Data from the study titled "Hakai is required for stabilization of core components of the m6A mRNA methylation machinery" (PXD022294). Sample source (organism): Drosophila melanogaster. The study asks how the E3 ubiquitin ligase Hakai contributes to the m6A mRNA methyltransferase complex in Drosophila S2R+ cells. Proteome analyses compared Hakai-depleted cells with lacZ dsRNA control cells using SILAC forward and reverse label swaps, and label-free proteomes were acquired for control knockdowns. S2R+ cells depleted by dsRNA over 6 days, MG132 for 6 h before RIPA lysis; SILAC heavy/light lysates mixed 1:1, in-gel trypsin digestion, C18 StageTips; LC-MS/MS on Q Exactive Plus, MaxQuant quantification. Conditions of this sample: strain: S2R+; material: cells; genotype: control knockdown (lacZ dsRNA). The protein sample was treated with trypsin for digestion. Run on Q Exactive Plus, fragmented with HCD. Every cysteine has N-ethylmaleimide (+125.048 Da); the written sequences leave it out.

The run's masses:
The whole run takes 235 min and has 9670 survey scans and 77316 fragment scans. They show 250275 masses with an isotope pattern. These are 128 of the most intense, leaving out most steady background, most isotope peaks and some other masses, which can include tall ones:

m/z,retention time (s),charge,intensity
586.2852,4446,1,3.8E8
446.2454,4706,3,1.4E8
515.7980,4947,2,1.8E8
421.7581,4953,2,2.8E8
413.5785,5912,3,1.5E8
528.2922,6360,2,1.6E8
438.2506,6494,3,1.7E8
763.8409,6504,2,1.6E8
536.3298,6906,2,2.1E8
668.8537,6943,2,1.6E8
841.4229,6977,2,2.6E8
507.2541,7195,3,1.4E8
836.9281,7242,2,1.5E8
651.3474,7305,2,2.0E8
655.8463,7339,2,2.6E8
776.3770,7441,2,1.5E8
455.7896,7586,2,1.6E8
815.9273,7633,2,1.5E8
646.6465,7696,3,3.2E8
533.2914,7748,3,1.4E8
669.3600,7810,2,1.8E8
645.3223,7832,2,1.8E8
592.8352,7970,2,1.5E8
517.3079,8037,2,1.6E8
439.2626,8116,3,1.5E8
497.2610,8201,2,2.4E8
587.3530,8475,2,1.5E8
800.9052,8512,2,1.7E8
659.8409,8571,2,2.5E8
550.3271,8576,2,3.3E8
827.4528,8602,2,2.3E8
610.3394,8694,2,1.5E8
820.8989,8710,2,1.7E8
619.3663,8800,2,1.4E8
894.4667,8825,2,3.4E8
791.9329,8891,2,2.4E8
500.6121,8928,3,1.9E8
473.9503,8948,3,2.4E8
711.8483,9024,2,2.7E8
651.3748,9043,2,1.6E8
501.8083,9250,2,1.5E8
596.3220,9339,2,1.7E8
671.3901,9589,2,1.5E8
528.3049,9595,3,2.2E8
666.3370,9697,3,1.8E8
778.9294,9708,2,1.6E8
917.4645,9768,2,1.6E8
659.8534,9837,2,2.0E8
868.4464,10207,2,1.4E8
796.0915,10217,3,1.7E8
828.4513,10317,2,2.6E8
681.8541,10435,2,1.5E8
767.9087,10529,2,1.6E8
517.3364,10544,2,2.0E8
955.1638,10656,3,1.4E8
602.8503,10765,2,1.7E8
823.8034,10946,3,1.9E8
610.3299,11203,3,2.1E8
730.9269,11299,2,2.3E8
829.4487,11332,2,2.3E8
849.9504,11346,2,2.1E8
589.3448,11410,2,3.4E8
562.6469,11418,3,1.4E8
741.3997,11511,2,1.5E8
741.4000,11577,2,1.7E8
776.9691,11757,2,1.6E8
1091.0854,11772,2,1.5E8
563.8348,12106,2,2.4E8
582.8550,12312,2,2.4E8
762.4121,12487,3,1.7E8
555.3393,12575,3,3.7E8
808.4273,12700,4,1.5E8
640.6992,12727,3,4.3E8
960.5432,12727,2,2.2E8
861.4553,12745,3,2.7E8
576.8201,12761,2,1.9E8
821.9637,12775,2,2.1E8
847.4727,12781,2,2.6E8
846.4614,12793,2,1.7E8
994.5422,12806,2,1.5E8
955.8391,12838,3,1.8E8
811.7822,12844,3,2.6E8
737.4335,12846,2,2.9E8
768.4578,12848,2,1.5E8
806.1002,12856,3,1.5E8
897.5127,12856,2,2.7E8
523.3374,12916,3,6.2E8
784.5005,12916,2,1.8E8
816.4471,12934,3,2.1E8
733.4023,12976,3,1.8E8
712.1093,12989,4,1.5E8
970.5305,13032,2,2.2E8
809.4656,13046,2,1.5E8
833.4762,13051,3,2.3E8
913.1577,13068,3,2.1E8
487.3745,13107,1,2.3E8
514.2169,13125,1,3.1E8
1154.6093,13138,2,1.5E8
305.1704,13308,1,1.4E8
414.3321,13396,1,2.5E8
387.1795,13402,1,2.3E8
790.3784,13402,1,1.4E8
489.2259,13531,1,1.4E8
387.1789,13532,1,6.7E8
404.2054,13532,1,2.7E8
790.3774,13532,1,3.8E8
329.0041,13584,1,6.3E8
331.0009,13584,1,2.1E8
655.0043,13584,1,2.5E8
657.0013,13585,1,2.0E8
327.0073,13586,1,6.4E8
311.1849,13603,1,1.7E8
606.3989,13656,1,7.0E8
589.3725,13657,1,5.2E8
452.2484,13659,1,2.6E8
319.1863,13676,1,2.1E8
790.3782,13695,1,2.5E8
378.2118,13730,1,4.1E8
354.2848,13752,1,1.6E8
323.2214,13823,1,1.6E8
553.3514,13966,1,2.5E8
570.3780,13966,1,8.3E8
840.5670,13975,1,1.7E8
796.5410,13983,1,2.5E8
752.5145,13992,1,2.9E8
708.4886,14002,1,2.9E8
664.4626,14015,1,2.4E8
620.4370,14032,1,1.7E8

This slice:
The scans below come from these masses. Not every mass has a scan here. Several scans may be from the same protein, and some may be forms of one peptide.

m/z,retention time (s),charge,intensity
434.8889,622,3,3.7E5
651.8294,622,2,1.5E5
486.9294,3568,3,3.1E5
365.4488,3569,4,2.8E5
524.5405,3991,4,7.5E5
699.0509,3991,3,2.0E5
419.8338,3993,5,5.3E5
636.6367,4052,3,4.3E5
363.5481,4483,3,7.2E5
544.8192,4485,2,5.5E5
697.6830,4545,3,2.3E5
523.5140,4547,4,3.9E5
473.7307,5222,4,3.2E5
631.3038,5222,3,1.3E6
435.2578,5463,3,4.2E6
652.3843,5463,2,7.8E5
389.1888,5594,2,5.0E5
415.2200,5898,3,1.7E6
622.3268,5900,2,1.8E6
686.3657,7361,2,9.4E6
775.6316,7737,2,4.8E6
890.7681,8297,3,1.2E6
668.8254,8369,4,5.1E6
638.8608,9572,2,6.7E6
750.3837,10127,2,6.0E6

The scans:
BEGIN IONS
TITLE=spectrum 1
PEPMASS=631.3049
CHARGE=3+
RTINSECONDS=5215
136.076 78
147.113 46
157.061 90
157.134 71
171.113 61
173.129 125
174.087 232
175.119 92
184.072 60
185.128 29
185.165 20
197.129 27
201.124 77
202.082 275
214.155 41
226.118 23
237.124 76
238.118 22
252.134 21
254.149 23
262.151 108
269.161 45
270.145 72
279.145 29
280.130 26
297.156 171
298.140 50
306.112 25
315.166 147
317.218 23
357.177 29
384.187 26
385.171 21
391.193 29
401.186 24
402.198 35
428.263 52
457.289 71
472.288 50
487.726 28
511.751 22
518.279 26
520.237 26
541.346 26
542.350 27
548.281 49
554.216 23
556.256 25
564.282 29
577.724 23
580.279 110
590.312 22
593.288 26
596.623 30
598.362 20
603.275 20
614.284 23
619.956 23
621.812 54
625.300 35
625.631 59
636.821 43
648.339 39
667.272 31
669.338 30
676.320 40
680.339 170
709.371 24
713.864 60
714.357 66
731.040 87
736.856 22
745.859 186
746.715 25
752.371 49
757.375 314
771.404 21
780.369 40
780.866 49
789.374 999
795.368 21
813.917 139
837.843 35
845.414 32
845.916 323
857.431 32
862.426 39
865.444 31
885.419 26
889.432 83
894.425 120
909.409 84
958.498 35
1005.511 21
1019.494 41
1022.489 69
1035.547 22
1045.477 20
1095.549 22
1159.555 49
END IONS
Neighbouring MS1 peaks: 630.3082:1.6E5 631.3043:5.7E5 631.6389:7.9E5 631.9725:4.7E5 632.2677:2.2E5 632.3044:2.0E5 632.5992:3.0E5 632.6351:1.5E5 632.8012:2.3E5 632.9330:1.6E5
Candidates, best first:
* NSISMSIHLNKM(ox)EESR	high, 99%
Protein: a variant or close relative of Kinesin-like protein Klp61F (Klp61F, P46863)
Assigned peaks: 173.129 int(SI-CO), 174.087 a(2), 175.119 y(1), 184.072 b(2)-H2O, 201.124 int(SI), 202.082 b(2), 262.151 y(2), 297.156 b(3)-H2O, 298.140 b(3)-NH3, 306.112 int(SMS), 315.166 b(3), 384.187 b(4)-H2O, 385.171 b(4)-NH3, 391.193 y(3), 402.198 b(4), 511.751 y(8)++, 520.237 y(4), 548.281 y(9)-CH4SO++, 564.282 y(14)+++, 580.279 y(9)++, 593.288 y(15)+++, 603.275 y(5)-CH4SO, 625.300 precursor-H2O+++, 625.631 precursor-NH3+++, 636.821 y(10)++, 648.339 y(11)-CH4SO++, 667.272 y(5), 680.339 y(11)++, 713.864 y(12)-CH4SO++, 736.856 y(12)-H2O++, 745.859 y(12)++, 757.375 y(13)-CH4SO++, 780.369 y(13)-H2O++, 780.866 y(13)-NH3++, 789.374 y(13)++, 795.368 y(6), 813.917 y(14)-CH4SO++, 845.414 y(7)-CH4SO, 845.916 y(14)++, 857.431 y(15)-CH4SO++, 889.432 y(15)++, 909.409 y(7), 958.498 y(8)-CH4SO, 1022.489 y(8), 1095.549 y(9)-CH4SO, 1159.555 y(9)

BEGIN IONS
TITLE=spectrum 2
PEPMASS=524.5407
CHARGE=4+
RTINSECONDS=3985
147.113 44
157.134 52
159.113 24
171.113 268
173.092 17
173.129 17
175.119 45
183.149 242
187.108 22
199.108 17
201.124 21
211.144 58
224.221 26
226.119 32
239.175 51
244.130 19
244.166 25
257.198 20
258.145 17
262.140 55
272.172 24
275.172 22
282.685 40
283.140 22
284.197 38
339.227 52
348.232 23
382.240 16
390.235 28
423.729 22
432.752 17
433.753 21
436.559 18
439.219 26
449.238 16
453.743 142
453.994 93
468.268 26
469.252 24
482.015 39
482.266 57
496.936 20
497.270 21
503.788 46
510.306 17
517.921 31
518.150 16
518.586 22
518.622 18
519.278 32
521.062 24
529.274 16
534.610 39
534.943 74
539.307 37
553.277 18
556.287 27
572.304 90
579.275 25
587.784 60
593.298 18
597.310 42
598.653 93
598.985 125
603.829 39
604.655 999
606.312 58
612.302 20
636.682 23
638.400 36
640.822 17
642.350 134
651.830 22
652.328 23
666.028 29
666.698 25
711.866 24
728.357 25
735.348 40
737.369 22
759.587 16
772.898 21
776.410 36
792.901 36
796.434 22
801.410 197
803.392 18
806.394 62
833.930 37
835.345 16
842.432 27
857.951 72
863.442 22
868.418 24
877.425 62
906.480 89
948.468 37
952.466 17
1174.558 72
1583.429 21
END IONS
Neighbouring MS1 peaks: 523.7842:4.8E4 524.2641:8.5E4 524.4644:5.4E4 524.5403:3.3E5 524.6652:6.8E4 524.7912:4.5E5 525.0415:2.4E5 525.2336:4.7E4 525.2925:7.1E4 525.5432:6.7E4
Candidates, best first:
* VAIPIGNKKPEAAAESEKDK	high, 99%
Protein: Reticulon-like protein (Rtnl1, E1JHT6)
Assigned peaks: 147.113 y(1), 171.113 b(2), 183.149 int(IP-CO), 187.108 y(3)-NH3++, 211.144 int(IP), 244.130 y(2)-H2O, 257.198 int(KK), 258.145 int(EK), 262.140 y(2), 284.197 b(3), 390.235 y(3), 439.219 y(8)++, 453.743 y(17)++++, 453.994 y(17)++++ iso1, 482.015 y(18)++++, 482.266 y(18)++++ iso1, 510.306 int(PIGNK), 519.278 y(4), 534.610 y(15)+++, 534.943 y(15)+++ iso1, 572.304 y(16)+++, 579.275 y(11)-NH3++, 587.784 y(11)++, 604.655 y(17)+++, 606.312 y(5), 638.400 int(PIGNKK), 642.350 y(18)+++, 651.830 y(12)++, 652.328 y(12)++ iso1, 666.028 y(19)+++, 735.348 y(6), 772.898 y(14)++, 792.901 y(15)-NH3++, 801.410 y(15)++, 806.394 y(7), 857.951 y(16)++, 877.425 y(8), 906.480 y(17)++, 948.468 y(9), 1174.558 y(11)

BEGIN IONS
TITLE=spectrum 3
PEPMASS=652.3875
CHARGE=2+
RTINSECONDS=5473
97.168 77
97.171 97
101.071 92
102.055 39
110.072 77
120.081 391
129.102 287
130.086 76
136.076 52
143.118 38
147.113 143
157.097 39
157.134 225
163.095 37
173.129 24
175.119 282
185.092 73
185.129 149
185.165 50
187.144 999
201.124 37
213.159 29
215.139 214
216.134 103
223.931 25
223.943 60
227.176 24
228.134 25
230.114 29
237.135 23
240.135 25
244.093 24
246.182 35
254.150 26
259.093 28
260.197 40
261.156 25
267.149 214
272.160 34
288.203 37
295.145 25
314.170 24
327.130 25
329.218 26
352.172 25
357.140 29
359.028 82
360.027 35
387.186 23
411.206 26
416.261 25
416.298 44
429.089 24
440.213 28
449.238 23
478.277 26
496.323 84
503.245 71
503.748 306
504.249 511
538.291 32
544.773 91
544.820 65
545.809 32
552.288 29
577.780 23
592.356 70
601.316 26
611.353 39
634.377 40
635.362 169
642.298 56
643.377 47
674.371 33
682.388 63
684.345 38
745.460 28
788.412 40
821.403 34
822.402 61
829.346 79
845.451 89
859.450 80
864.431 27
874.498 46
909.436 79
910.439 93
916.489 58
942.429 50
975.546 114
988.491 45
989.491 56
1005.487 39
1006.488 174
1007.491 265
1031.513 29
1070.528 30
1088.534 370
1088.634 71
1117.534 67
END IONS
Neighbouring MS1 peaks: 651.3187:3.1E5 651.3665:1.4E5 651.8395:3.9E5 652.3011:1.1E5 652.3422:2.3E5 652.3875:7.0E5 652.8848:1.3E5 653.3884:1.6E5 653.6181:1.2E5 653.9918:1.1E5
Candidates, best first:
* SKLTEITDKIR	fairly high, 85%
Protein: Reticulon-like protein (Rtnl1, E1JHT6)
Assigned peaks: 102.055 Imm-E, 175.119 y(1), 216.134 b(2), 288.203 y(2), 329.218 b(3), 416.298 y(3), 544.820 y(9)++, 643.377 precursor-H2O++, 745.460 y(6), 874.498 y(7), 975.546 y(8), 1088.634 y(9)

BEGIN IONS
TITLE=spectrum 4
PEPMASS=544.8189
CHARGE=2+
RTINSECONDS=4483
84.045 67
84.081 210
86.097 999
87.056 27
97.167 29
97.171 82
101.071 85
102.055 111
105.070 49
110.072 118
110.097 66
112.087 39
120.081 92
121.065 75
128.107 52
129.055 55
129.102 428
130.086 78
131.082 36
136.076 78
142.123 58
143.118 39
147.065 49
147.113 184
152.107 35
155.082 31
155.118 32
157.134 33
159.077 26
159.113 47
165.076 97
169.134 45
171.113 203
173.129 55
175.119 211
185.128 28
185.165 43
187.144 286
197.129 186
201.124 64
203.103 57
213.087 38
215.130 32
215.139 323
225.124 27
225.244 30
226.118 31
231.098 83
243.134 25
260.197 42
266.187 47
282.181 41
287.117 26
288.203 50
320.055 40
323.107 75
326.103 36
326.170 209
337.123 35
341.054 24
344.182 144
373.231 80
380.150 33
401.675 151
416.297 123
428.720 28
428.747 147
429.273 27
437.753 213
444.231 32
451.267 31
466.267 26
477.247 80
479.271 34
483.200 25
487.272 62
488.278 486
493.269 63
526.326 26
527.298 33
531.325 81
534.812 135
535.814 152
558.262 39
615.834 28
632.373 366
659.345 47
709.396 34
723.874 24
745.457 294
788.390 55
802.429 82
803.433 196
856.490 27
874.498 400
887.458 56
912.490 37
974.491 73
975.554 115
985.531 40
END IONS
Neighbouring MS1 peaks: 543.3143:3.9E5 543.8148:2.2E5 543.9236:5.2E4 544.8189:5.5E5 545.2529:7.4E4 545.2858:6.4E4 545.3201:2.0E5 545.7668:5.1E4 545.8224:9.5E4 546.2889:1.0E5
Against scan 3, the neutral mass is about 215.14 Da lighter. Recurring here: scan 3's y(1), y(2), y(3), y(6), y(7) and y(8).
Candidates, best first:
* LTEITDKIR	high, 99%
Protein: Reticulon-like protein (Rtnl1, E1JHT6)
Assigned peaks: 84.045 Imm-E-H2O, 84.081 Imm-K-NH3, 86.097 Imm-L/I, 102.055 Imm-E, 112.087 Imm-R-NH3, 175.119 y(1), 187.144 a(2), 197.129 b(2)-H2O, 203.103 int(TE-CO), 213.087 int(TE-H2O), 215.139 b(2), 225.124 int(EI-H2O), 231.098 int(TE), 243.134 int(EI), 288.203 y(2), 326.170 b(3)-H2O, 344.182 b(3), 373.231 y(6)++, 416.297 y(3), 428.747 y(7)-H2O++, 437.753 y(7)++, 479.271 y(8)-H2O++, 488.278 y(8)++, 531.325 y(4), 535.814 precursor-H2O++, 632.373 y(5), 745.457 y(6), 856.490 y(7)-H2O, 874.498 y(7), 975.554 y(8)

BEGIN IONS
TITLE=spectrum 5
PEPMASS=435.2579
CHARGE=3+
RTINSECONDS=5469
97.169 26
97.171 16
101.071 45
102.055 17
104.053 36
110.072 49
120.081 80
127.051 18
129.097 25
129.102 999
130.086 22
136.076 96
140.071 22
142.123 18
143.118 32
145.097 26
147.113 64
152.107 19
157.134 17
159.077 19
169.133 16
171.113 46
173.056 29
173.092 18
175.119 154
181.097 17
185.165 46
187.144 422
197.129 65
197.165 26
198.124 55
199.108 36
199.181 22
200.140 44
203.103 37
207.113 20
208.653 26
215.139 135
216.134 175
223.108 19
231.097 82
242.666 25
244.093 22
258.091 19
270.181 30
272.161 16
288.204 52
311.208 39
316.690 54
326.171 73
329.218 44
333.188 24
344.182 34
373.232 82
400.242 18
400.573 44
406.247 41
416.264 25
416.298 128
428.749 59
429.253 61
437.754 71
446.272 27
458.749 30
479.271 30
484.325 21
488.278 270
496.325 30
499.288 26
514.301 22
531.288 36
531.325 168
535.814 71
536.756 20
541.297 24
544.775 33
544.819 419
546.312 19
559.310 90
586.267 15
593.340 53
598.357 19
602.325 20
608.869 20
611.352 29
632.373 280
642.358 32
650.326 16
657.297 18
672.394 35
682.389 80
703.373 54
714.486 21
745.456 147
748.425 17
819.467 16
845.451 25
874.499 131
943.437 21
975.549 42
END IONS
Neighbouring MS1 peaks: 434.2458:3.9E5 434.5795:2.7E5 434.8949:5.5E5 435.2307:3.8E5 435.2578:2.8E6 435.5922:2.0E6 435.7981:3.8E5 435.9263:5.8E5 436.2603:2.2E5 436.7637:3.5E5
The same neutral mass as scan 3, at another charge and at about the same time. The peaks in common include scan 3's b(3), y(1), y(2), y(3), y(6), y(7), y(8) and y(9)++.
Candidates, best first:
* SKLTEITDKIR	high, 99%
Protein: Reticulon-like protein (Rtnl1, E1JHT6)
Assigned peaks: 102.055 Imm-E, 175.119 y(1), 187.144 int(LT-CO), 197.129 int(LT-H2O), 198.124 b(2)-H2O, 199.108 b(2)-NH3, 200.140 y(3)-NH3++, 203.103 int(TE-CO), 208.653 y(3)++, 215.139 int(LT), 216.134 b(2), 231.097 int(TE), 288.204 y(2), 311.208 b(3)-H2O, 316.690 y(5)++, 326.171 int(LTE-H2O), 329.218 b(3), 344.182 int(LTE), 373.232 y(6)++, 406.247 y(10)+++, 416.298 y(3), 428.749 y(7)-H2O++, 429.253 precursor-H2O+++, 437.754 y(7)++, 479.271 y(8)-H2O++, 488.278 y(8)++, 514.301 y(4)-NH3, 531.325 y(4), 535.814 y(9)-H2O++, 541.297 b(5)-H2O, 544.819 y(9)++, 559.310 b(5), 608.869 y(10)++, 632.373 y(5), 672.394 b(6), 745.456 y(6), 874.499 y(7), 975.549 y(8)

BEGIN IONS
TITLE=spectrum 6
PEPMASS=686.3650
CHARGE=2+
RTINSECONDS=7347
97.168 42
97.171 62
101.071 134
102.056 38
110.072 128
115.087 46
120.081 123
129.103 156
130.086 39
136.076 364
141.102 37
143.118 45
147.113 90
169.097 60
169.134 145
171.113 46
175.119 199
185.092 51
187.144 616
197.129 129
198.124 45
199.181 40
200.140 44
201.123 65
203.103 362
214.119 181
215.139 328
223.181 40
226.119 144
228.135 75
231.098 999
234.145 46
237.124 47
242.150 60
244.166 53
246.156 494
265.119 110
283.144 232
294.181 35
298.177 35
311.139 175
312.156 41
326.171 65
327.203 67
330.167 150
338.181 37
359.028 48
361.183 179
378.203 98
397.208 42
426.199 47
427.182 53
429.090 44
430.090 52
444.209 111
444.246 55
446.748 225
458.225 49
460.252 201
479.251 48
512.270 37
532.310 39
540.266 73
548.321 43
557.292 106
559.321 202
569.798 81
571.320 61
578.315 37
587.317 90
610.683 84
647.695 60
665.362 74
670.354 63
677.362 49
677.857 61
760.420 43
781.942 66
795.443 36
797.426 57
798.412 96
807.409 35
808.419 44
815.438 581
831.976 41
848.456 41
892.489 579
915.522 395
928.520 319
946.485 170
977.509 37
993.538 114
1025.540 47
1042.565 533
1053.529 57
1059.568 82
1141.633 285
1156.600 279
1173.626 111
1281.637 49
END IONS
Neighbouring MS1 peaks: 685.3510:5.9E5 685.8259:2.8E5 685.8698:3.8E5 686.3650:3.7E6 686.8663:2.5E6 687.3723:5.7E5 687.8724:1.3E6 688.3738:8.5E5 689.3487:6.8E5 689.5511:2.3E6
Candidates, best first:
* TEVNLQQVVDAR	high, 99%
Protein: a variant or close relative of Kinesin-like protein Klp61F (Klp61F, P46863)
Assigned peaks: 101.071 Imm-Q, 102.056 Imm-E, 175.119 y(1), 200.140 int(NL-CO), 203.103 a(2), 214.119 int(VN), 228.135 int(NL), 231.098 b(2), 242.150 int(LQ), 246.156 y(2), 312.156 b(3)-H2O, 327.203 int(VNL), 330.167 b(3), 361.183 y(3), 426.199 b(4)-H2O, 427.182 b(4)-NH3, 444.209 b(4), 460.252 y(4), 540.266 b(5)-NH3, 557.292 b(5), 559.321 y(5), 571.320 y(10)++, 670.354 y(6)-NH3, 677.362 precursor-H2O++, 677.857 precursor-NH3++, 797.426 y(7)-H2O, 798.412 y(7)-NH3, 815.438 y(7), 928.520 y(8), 993.538 b(9)-H2O, 1025.540 y(9)-NH3, 1042.565 y(9), 1141.633 y(10)

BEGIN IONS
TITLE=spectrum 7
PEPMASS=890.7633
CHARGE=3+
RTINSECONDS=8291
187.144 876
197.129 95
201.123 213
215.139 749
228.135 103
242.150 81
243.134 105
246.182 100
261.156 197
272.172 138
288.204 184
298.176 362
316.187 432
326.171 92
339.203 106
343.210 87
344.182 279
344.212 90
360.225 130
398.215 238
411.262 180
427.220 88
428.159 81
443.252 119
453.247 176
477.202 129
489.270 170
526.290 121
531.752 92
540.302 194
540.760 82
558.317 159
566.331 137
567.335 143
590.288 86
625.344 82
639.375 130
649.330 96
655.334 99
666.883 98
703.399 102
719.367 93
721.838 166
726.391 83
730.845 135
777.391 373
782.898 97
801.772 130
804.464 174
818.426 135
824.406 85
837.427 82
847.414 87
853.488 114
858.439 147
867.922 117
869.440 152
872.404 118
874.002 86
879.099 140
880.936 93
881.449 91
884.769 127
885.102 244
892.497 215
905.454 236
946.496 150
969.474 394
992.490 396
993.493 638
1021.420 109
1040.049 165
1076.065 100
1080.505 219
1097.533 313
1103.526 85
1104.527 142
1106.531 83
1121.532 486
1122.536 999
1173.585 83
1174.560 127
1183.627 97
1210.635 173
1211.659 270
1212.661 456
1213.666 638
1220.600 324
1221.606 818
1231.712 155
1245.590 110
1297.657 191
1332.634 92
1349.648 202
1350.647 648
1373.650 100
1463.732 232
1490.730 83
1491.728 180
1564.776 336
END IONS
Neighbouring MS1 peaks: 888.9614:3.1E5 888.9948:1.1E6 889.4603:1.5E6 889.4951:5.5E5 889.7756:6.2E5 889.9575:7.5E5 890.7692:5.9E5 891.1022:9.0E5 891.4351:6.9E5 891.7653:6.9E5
Candidates, best first:
* SIEM(ox)LKEVCAQSLQDQTNLHNK	high, 99%
Protein: a variant or close relative of Kinesin-like protein Klp61F (Klp61F, P46863)
Assigned peaks: 201.123 b(2), 261.156 y(2), 398.215 y(3), 477.202 b(4), 526.290 b(5)-CH4SO, 540.760 y(9)-NH3++, 590.288 b(5), 625.344 y(5), 649.330 y(11)++, 721.838 b(12)-H2O++, 726.391 y(6), 730.845 b(12)++, 837.427 y(7)-NH3, 869.440 precursor-CH4SO+++, 884.769 precursor-H2O+++, 885.102 precursor-NH3+++, 946.496 b(8), 969.474 y(8), 1080.505 b(18)++, 1097.533 y(9), 1174.560 b(9), 1210.635 y(10), 1245.590 b(10), 1297.657 y(11), 1373.650 b(11)

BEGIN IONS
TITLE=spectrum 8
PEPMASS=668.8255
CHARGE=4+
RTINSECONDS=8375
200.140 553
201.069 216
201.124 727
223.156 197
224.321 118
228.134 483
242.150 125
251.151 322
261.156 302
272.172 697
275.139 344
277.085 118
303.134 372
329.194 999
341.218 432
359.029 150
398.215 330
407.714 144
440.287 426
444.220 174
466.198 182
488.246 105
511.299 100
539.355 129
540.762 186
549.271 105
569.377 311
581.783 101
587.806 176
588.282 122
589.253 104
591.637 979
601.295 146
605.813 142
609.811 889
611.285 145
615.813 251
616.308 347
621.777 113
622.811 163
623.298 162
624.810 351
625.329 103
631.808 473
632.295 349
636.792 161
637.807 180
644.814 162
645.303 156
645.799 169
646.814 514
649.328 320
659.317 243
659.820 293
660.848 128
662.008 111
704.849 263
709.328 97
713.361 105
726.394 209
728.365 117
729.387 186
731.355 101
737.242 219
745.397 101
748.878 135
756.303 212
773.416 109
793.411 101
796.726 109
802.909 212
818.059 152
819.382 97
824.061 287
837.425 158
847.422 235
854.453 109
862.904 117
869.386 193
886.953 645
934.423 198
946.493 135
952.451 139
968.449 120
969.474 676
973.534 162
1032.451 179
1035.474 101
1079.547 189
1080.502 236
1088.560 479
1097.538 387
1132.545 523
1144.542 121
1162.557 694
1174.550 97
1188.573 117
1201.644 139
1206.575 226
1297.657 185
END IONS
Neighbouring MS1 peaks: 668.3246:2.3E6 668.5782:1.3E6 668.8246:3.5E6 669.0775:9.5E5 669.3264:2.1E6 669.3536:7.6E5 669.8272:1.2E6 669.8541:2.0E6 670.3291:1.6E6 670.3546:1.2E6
Candidates, best first:
* SIEM(ox)LKEVCAQSLQDQTNLHNK at M+2	high, 98%
Protein: a variant or close relative of Kinesin-like protein Klp61F (Klp61F, P46863)
Assigned peaks: 201.124 b(2), 261.156 y(2), 398.215 y(3), 511.299 y(4), 540.762 y(9)-NH3++, 549.271 y(9)++, 605.813 y(10)++, 623.298 b(10)++, 649.328 y(11)++, 704.849 y(12)-NH3++, 713.361 y(12)++, 726.394 y(6), 748.878 y(13)++, 824.061 y(20)+++, 837.425 y(7)-NH3, 847.422 b(7), 854.453 y(7), 862.904 y(14)++, 946.493 b(8), 952.451 y(8)-NH3, 968.449 y(16)-NH3++, 969.474 y(8), 1080.502 b(18)++, 1097.538 y(9), 1162.557 y(19)-NH3++, 1174.550 b(9), 1297.657 y(11)

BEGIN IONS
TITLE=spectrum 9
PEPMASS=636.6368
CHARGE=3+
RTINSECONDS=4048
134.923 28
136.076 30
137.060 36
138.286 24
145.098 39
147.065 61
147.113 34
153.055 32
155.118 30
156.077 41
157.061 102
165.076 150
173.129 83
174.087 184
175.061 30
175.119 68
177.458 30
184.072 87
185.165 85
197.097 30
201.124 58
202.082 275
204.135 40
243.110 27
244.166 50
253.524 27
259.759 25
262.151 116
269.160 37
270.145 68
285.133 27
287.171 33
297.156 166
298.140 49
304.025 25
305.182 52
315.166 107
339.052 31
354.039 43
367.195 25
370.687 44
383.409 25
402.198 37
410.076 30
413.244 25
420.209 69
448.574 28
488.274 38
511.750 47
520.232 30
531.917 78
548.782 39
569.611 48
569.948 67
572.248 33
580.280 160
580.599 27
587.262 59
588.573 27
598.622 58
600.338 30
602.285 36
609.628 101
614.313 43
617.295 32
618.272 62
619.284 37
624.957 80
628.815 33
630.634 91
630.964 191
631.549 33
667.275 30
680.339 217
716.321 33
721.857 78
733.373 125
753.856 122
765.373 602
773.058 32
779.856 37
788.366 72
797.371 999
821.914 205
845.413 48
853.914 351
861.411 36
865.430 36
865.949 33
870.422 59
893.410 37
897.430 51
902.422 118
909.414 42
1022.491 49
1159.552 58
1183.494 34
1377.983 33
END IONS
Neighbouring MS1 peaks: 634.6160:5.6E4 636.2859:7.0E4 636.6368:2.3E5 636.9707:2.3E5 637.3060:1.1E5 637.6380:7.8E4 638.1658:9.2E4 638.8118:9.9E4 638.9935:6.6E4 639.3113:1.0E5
Relative to scan 1, this peptide measures about 16.00 Da heavier. Recurring here: scan 1's y(4), y(5), y(7), y(8), y(8)++, y(9), y(9)++ and y(11)++. Shifted by that mass, divided by the ion's charge: that scan's y(12)++ to 753.856, y(13)++ to 797.371, y(14)++ to 853.914, y(14)+++ to 569.611, y(15)++ to 897.430.
Candidates, best first:
* NSISM(ox)SIHLNKM(ox)EESR	high, 99%
Protein: a variant or close relative of Kinesin-like protein Klp61F (Klp61F, P46863)
Assigned peaks: 173.129 int(SI-CO), 174.087 a(2), 175.119 y(1), 184.072 b(2)-H2O, 201.124 int(SI), 202.082 b(2), 262.151 y(2), 287.171 a(3), 297.156 b(3)-H2O, 298.140 b(3)-NH3, 315.166 b(3), 402.198 b(4), 511.750 y(8)++, 520.232 y(4), 531.917 y(13)+++, 569.611 y(14)+++, 569.948 y(14)+++ iso1, 580.280 y(9)++, 598.622 y(15)+++, 630.634 precursor-H2O+++, 630.964 precursor-NH3+++, 667.275 y(5), 680.339 y(11)++, 721.857 y(12)-CH4SO++, 753.856 y(12)++, 765.373 y(13)-CH4SO++, 788.366 y(13)-H2O++, 797.371 y(13)++, 821.914 y(14)-CH4SO++, 845.413 y(7)-CH4SO, 853.914 y(14)++, 865.430 y(15)-CH4SO++, 897.430 y(15)++, 909.414 y(7), 1022.491 y(8), 1159.552 y(9)

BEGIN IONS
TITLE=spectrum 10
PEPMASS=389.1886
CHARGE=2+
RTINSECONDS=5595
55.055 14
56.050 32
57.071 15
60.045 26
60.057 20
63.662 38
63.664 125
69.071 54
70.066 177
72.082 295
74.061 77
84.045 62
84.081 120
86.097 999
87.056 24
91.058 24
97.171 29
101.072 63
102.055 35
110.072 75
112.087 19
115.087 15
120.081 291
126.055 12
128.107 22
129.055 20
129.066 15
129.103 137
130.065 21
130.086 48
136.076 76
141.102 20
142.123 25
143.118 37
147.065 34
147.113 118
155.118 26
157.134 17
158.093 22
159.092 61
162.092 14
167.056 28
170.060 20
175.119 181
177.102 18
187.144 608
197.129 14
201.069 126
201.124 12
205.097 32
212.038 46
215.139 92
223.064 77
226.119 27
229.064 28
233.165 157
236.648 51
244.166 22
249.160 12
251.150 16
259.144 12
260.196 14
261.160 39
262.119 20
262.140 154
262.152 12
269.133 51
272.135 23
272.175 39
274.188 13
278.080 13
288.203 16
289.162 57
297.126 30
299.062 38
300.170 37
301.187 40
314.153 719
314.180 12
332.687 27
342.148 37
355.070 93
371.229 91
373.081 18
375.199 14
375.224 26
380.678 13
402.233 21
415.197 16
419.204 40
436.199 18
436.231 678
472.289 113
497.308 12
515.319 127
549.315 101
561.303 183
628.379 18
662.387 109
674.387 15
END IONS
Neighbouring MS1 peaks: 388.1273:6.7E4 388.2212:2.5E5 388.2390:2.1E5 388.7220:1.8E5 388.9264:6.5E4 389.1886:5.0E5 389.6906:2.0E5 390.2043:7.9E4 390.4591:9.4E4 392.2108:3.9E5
Candidates, best first: no peptide assigned

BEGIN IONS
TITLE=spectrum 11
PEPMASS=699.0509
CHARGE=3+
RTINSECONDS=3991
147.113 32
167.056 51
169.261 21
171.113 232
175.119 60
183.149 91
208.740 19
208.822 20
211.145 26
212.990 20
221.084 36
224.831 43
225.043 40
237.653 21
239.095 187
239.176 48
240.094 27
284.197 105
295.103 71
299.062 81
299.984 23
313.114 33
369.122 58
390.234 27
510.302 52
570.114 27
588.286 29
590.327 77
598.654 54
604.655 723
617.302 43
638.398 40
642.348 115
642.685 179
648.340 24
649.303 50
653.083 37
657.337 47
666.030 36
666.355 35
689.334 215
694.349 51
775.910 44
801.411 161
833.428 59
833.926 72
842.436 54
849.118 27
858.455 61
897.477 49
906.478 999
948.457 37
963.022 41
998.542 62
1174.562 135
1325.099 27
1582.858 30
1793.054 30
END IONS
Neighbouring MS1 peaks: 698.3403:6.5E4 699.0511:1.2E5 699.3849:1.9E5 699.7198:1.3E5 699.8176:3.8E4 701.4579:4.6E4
The same neutral mass as scan 2, in a different charge state and at about the same time. Shared peaks include scan 2's y(3), y(9), y(11), y(15)++, y(17)++, y(17)+++, y(18)+++ and y(19)+++.
Candidates, best first:
* VAIPIGNKKPEAAAESEKDK	fairly high, 90%
Protein: Reticulon-like protein (Rtnl1, E1JHT6)
Assigned peaks: 147.113 y(1), 171.113 b(2), 284.197 b(3), 390.234 y(3), 510.302 int(PIGNK), 604.655 y(17)+++, 638.398 int(PIGNKK), 642.348 y(18)+++, 642.685 y(18)+++ iso1, 666.030 y(19)+++, 801.411 y(15)++, 897.477 y(17)-H2O++, 906.478 y(17)++, 948.457 y(9), 963.022 y(18)++, 998.542 y(19)++, 1174.562 y(11)

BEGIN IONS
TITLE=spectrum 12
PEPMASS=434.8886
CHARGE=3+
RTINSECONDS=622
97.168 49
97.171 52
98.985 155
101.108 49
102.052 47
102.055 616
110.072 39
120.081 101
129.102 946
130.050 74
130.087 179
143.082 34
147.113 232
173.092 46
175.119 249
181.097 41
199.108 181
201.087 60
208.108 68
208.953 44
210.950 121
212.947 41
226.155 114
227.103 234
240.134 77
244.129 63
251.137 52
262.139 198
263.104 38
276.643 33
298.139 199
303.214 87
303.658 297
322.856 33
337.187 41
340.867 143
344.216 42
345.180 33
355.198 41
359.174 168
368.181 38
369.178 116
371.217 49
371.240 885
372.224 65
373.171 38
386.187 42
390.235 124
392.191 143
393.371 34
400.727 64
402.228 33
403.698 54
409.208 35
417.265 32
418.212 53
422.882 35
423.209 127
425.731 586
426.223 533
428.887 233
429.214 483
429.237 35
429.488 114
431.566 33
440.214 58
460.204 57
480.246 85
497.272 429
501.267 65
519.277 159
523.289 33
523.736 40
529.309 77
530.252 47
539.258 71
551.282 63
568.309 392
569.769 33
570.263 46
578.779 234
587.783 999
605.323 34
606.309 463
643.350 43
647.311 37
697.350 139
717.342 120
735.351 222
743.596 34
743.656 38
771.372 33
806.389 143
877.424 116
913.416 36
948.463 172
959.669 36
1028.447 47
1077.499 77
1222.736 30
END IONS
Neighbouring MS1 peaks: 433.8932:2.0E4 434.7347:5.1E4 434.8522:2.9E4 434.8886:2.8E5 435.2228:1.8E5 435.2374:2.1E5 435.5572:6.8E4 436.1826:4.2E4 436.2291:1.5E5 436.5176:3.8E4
Against scan 11, the neutral mass is about 792.49 Da lighter. The peaks in common include that scan's y(1), y(3) and y(9).
Candidates, best first:
* KPEAAAESEKDK	high, 99%
Protein: Reticulon-like protein (Rtnl1, E1JHT6)
Assigned peaks: 101.108 a(1), 102.055 Imm-E, 129.102 y(1)-H2O, 130.087 y(1)-NH3, 143.082 int(AA), 147.113 y(1), 173.092 int(EA-CO), 199.108 int(PE-CO), 201.087 int(EA), 226.155 b(2), 227.103 int(PE), 240.134 b(5)-H2O++, 244.129 y(2)-H2O, 251.137 y(4)-H2O++, 262.139 y(2), 298.139 int(PEA), 303.658 y(5)++, 337.187 b(3)-H2O, 345.180 int(SEK), 355.198 b(3), 359.174 y(6)-H2O++, 368.181 y(6)++, 369.178 int(PEAA), 372.224 y(3)-H2O, 373.171 int(EKD), 390.235 y(3), 392.191 y(11)+++, 403.698 y(7)++, 409.208 b(4)-NH3, 428.887 precursor-H2O+++, 429.214 precursor-NH3+++, 440.214 int(PEAAA), 460.204 int(SEKD), 480.246 b(5)-NH3, 497.272 b(5), 501.267 y(4)-H2O, 519.277 y(4), 530.252 y(10)-H2O++, 539.258 y(10)++, 551.282 b(6)-NH3, 568.309 b(6), 569.769 b(11)-H2O++, 570.263 b(11)-NH3++, 578.779 b(11)++, 587.783 y(11)++, 606.309 y(5), 697.350 b(7), 717.342 y(6)-H2O, 735.351 y(6), 806.389 y(7), 877.424 y(8), 948.463 y(9), 1077.499 y(10)

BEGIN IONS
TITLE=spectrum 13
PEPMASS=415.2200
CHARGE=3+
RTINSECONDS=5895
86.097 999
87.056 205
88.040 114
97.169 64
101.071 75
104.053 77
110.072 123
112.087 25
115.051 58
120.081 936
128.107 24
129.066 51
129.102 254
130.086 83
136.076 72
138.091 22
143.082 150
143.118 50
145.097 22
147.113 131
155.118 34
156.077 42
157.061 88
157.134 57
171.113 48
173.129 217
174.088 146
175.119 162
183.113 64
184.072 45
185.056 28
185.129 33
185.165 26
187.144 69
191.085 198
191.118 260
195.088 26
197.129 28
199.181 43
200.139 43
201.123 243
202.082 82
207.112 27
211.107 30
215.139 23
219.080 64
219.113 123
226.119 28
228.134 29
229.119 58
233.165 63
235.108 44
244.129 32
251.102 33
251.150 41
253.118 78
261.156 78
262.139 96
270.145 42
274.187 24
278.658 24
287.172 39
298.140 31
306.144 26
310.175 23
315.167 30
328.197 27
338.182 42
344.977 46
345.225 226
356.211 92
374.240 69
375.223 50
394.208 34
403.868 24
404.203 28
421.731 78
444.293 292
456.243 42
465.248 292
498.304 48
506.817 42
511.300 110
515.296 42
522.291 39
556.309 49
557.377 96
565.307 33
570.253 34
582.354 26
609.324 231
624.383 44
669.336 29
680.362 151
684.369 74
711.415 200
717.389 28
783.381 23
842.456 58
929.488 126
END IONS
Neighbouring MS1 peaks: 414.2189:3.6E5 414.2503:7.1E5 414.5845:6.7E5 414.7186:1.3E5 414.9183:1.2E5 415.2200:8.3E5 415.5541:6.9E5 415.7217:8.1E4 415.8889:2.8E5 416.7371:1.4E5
Against scan 1, the neutral mass is about 648.25 Da lighter. Shared peaks include scan 1's b(2) and b(3). Moved by the same mass, divided by the ion's charge: that scan's y(6) to 147.113 (y(1) here), y(7) to 261.156 (y(2) here), y(8) to 374.240 (y(3) here), y(9) to 511.300 (y(4) here), y(11)++ to 356.211 (y(6)++ here).
Candidates, best first:
* NSISMSIHLNK	high, 99%
Protein: a variant or close relative of Kinesin-like protein Klp61F (Klp61F, P46863)
Assigned peaks: 86.097 Imm-L/I, 87.056 a(1), 104.053 Imm-M, 110.072 Imm-H, 129.102 y(1)-H2O, 130.086 y(1)-NH3, 147.113 y(1), 174.088 a(2), 184.072 b(2)-H2O, 185.056 b(2)-NH3, 202.082 b(2), 244.129 y(2)-NH3, 261.156 y(2), 287.172 a(3), 298.140 b(3)-NH3, 315.167 b(3), 338.182 int(SIH), 356.211 y(6)++, 374.240 y(3), 421.731 y(7)++, 456.243 y(8)-H2O++, 465.248 y(8)++, 511.300 y(4), 565.307 y(10)++, 624.383 y(5), 711.415 y(6), 842.456 y(7), 929.488 y(8)
Further peaks fit a co-eluting peptide: DLKAQQLVAVR (3+, m/z 414.25): 175.119 y(1), 229.119 b(2), 274.187 y(2), 345.225 y(3), 444.293 y(4), 556.309 b(5), 557.377 y(5), 684.369 b(6)

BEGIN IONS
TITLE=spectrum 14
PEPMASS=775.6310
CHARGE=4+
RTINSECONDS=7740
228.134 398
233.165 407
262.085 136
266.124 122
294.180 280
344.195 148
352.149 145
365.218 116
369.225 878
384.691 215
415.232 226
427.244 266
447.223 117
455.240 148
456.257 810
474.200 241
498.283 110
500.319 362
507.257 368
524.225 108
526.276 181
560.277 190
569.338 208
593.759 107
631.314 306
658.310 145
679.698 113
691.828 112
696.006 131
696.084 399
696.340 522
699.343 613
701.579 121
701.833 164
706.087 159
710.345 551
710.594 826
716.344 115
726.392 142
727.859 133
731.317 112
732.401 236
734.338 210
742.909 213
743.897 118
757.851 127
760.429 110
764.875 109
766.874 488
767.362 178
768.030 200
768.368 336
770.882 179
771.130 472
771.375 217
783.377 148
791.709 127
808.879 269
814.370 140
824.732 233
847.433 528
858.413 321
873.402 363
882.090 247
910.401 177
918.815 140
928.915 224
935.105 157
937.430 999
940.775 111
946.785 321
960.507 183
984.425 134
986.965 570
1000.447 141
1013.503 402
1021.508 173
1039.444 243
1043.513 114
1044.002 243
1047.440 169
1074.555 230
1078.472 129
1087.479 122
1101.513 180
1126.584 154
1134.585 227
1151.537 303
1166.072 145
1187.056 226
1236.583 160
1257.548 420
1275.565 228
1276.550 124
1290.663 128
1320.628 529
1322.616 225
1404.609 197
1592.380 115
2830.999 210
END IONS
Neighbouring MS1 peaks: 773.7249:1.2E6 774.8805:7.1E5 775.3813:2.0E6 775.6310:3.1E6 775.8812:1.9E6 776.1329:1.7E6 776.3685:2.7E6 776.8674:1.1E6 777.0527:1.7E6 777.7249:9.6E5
Candidates, best first:
* FIGHATVATDLVQESNRQFSEHAEQQR at M+1	high, 99%
Protein: a variant or close relative of Kinesin-like protein Klp61F (Klp61F, P46863)
Assigned peaks: 233.165 a(2), 266.124 int(GHA), 384.691 y(6)++, 427.244 a(4), 455.240 b(4), 498.283 a(5), 507.257 b(10)++, 526.276 b(5), 560.277 y(4), 631.314 y(5), 658.310 y(16)+++, 696.006 y(17)+++, 696.084 y(24)++++, 696.340 y(24)++++ iso1, 699.343 y(11)-H2O++, 710.345 y(25)++++, 710.594 y(25)++++ iso1, 726.392 b(7), 734.338 y(18)+++, 768.030 y(19)+++, 768.368 y(6), 770.882 precursor-H2O++++, 771.130 precursor-NH3++++, 771.375 precursor-NH3++++ iso1, 791.709 y(20)+++, 808.879 y(13)++, 824.732 y(21)+++, 858.413 y(22)+++, 873.402 y(14)++, 882.090 y(23)+++, 928.915 y(15)-NH3++, 937.430 y(15)++, 946.785 y(25)+++, 986.965 y(16)++, 1013.503 b(10), 1043.513 y(17)++, 1126.584 b(11), 1151.537 y(19)++, 1166.072 b(21)++, 1187.056 y(20)++, 1236.583 y(21)++

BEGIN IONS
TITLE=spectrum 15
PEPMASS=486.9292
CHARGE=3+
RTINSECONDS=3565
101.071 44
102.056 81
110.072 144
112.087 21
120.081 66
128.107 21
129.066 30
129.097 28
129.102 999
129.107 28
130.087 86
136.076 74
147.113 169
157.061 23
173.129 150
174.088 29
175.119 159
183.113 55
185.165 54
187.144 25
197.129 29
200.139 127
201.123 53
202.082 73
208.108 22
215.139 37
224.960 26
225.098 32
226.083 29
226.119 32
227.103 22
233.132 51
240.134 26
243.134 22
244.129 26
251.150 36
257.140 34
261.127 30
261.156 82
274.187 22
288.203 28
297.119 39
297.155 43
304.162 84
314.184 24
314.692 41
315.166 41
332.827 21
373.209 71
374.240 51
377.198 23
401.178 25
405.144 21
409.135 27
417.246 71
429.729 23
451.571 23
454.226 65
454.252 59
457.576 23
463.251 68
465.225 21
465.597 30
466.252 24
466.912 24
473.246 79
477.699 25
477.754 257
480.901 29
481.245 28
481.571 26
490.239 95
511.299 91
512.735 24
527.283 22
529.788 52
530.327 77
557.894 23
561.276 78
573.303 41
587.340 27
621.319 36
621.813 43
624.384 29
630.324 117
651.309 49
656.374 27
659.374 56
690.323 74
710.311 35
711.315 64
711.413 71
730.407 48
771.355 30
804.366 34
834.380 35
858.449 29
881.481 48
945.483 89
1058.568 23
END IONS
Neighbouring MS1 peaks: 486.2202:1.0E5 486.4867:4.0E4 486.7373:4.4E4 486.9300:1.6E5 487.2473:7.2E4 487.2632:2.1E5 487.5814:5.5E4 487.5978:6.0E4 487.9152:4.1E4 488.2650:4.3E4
Compared with scan 13, this peptide measures about 215.13 Da heavier. The peaks in common include scan 13's y(1), y(2), y(3), y(4), y(5) and y(6).
Candidates, best first:
* AKNSISM(ox)SIHLNK	high, 99%
Protein: a variant or close relative of Kinesin-like protein Klp61F (Klp61F, P46863)
Assigned peaks: 110.072 Imm-H, 129.102 y(1)-H2O, 130.087 y(1)-NH3, 147.113 y(1), 183.113 b(2)-NH3, 200.139 b(2), 244.129 y(2)-NH3, 261.156 y(2), 297.155 b(3)-NH3, 314.184 b(3), 315.166 int(NSI), 374.240 y(3), 429.729 y(7)++, 463.251 y(12)+++, 465.597 precursor-CH4SO+++, 473.246 y(8)++, 511.299 y(4), 529.788 y(9)++, 573.303 y(10)++, 621.319 y(11)-H2O++, 621.813 y(11)-NH3++, 624.384 y(5), 630.324 y(11)++, 711.413 y(6), 858.449 y(7), 881.481 y(8)-CH4SO, 945.483 y(8), 1058.568 y(9)

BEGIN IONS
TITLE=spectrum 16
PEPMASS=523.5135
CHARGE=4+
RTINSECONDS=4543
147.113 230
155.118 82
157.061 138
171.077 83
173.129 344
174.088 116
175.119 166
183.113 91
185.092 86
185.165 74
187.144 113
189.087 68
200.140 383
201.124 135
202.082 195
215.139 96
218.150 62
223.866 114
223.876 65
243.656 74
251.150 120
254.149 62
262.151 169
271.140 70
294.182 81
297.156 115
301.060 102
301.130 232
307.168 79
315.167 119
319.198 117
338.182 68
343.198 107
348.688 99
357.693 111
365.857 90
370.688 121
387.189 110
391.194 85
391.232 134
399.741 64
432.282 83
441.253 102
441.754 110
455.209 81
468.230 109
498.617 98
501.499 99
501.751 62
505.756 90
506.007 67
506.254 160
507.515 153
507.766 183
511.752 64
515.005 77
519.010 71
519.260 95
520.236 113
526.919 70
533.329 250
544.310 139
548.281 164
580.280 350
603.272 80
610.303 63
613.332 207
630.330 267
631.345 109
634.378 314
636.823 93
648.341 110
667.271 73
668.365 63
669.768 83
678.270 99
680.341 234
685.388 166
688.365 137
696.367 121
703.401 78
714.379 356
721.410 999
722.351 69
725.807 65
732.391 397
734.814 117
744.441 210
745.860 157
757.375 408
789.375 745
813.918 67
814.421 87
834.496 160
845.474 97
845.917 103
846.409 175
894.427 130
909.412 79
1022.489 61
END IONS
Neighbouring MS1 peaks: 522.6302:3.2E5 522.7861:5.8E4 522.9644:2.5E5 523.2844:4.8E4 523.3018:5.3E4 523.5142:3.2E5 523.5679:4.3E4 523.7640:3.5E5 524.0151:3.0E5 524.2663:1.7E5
Against scan 9, the neutral mass is about 183.14 Da heavier. Recurring here: that scan's y(2), y(4), y(5), y(7), y(8), y(8)++, y(9)++ and y(11)++.
Candidates, best first:
* AKNSISMSIHLNKM(ox)EESR	high, 99%
Protein: a variant or close relative of Kinesin-like protein Klp61F (Klp61F, P46863)
Assigned peaks: 175.119 y(1), 183.113 b(2)-NH3, 200.140 b(2), 262.151 y(2), 297.156 b(3)-NH3, 315.167 int(NSI), 338.182 int(SIH), 387.189 y(9)+++, 391.194 y(3), 455.209 y(7)++, 505.756 y(17)++++, 506.007 y(17)++++ iso1, 506.254 y(17)++++ iso2, 507.515 precursor-CH4SO++++, 507.766 precursor-CH4SO++++ iso1, 511.752 y(8)++, 519.010 precursor-H2O++++, 519.260 precursor-NH3++++, 520.236 y(4), 548.281 y(9)-CH4SO++, 580.280 y(9)++, 603.272 y(5)-CH4SO, 636.823 y(10)++, 648.341 y(11)-CH4SO++, 667.271 y(5), 680.341 y(11)++, 745.860 y(12)++, 757.375 y(13)-CH4SO++, 789.375 y(13)++, 813.918 y(14)-CH4SO++, 814.421 y(14)-CH4SO++ iso1, 845.917 y(14)++, 909.412 y(7), 1022.489 y(8)

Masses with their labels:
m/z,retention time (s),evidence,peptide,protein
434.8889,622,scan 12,KPEAAAESEKDK,Rtnl1
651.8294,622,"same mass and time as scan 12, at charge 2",KPEAAAESEKDK,Rtnl1
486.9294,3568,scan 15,AKNSISM(ox)SIHLNK,a variant or close relative of Klp61F
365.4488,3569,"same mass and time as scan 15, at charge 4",AKNSISM(ox)SIHLNK,a variant or close relative of Klp61F
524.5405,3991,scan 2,VAIPIGNKKPEAAAESEKDK,Rtnl1
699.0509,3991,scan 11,VAIPIGNKKPEAAAESEKDK,Rtnl1
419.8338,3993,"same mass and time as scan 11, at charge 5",VAIPIGNKKPEAAAESEKDK,Rtnl1
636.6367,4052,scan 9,NSISM(ox)SIHLNKM(ox)EESR,a variant or close relative of Klp61F
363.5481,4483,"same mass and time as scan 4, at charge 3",LTEITDKIR,Rtnl1
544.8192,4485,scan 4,LTEITDKIR,Rtnl1
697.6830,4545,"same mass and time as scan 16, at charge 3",AKNSISMSIHLNKM(ox)EESR,a variant or close relative of Klp61F
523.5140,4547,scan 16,AKNSISMSIHLNKM(ox)EESR,a variant or close relative of Klp61F
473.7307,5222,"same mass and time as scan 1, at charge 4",NSISMSIHLNKM(ox)EESR,a variant or close relative of Klp61F
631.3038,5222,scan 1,NSISMSIHLNKM(ox)EESR,a variant or close relative of Klp61F
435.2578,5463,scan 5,SKLTEITDKIR,Rtnl1
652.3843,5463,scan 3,SKLTEITDKIR,Rtnl1
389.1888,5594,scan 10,not assigned,-
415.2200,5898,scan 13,NSISMSIHLNK,a variant or close relative of Klp61F
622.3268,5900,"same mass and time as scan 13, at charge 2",NSISMSIHLNK,a variant or close relative of Klp61F
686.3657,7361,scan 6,TEVNLQQVVDAR,a variant or close relative of Klp61F
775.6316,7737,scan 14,FIGHATVATDLVQESNRQFSEHAEQQR at M+1,a variant or close relative of Klp61F
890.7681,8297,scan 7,SIEM(ox)LKEVCAQSLQDQTNLHNK,a variant or close relative of Klp61F
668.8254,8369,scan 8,SIEM(ox)LKEVCAQSLQDQTNLHNK at M+2,a variant or close relative of Klp61F
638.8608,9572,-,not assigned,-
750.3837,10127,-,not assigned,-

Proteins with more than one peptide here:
- Scans 1, 6, 7, 8, 9, 13, 14, 15 and 16: 7 peptides of Kinesin-like protein Klp61F (Klp61F, P46863) or of its close relatives.
- Scans 2, 3, 4, 5, 11 and 12: 4 peptides of Reticulon-like protein (Rtnl1, E1JHT6). These scans cover residues 577-607 of its 607 residues.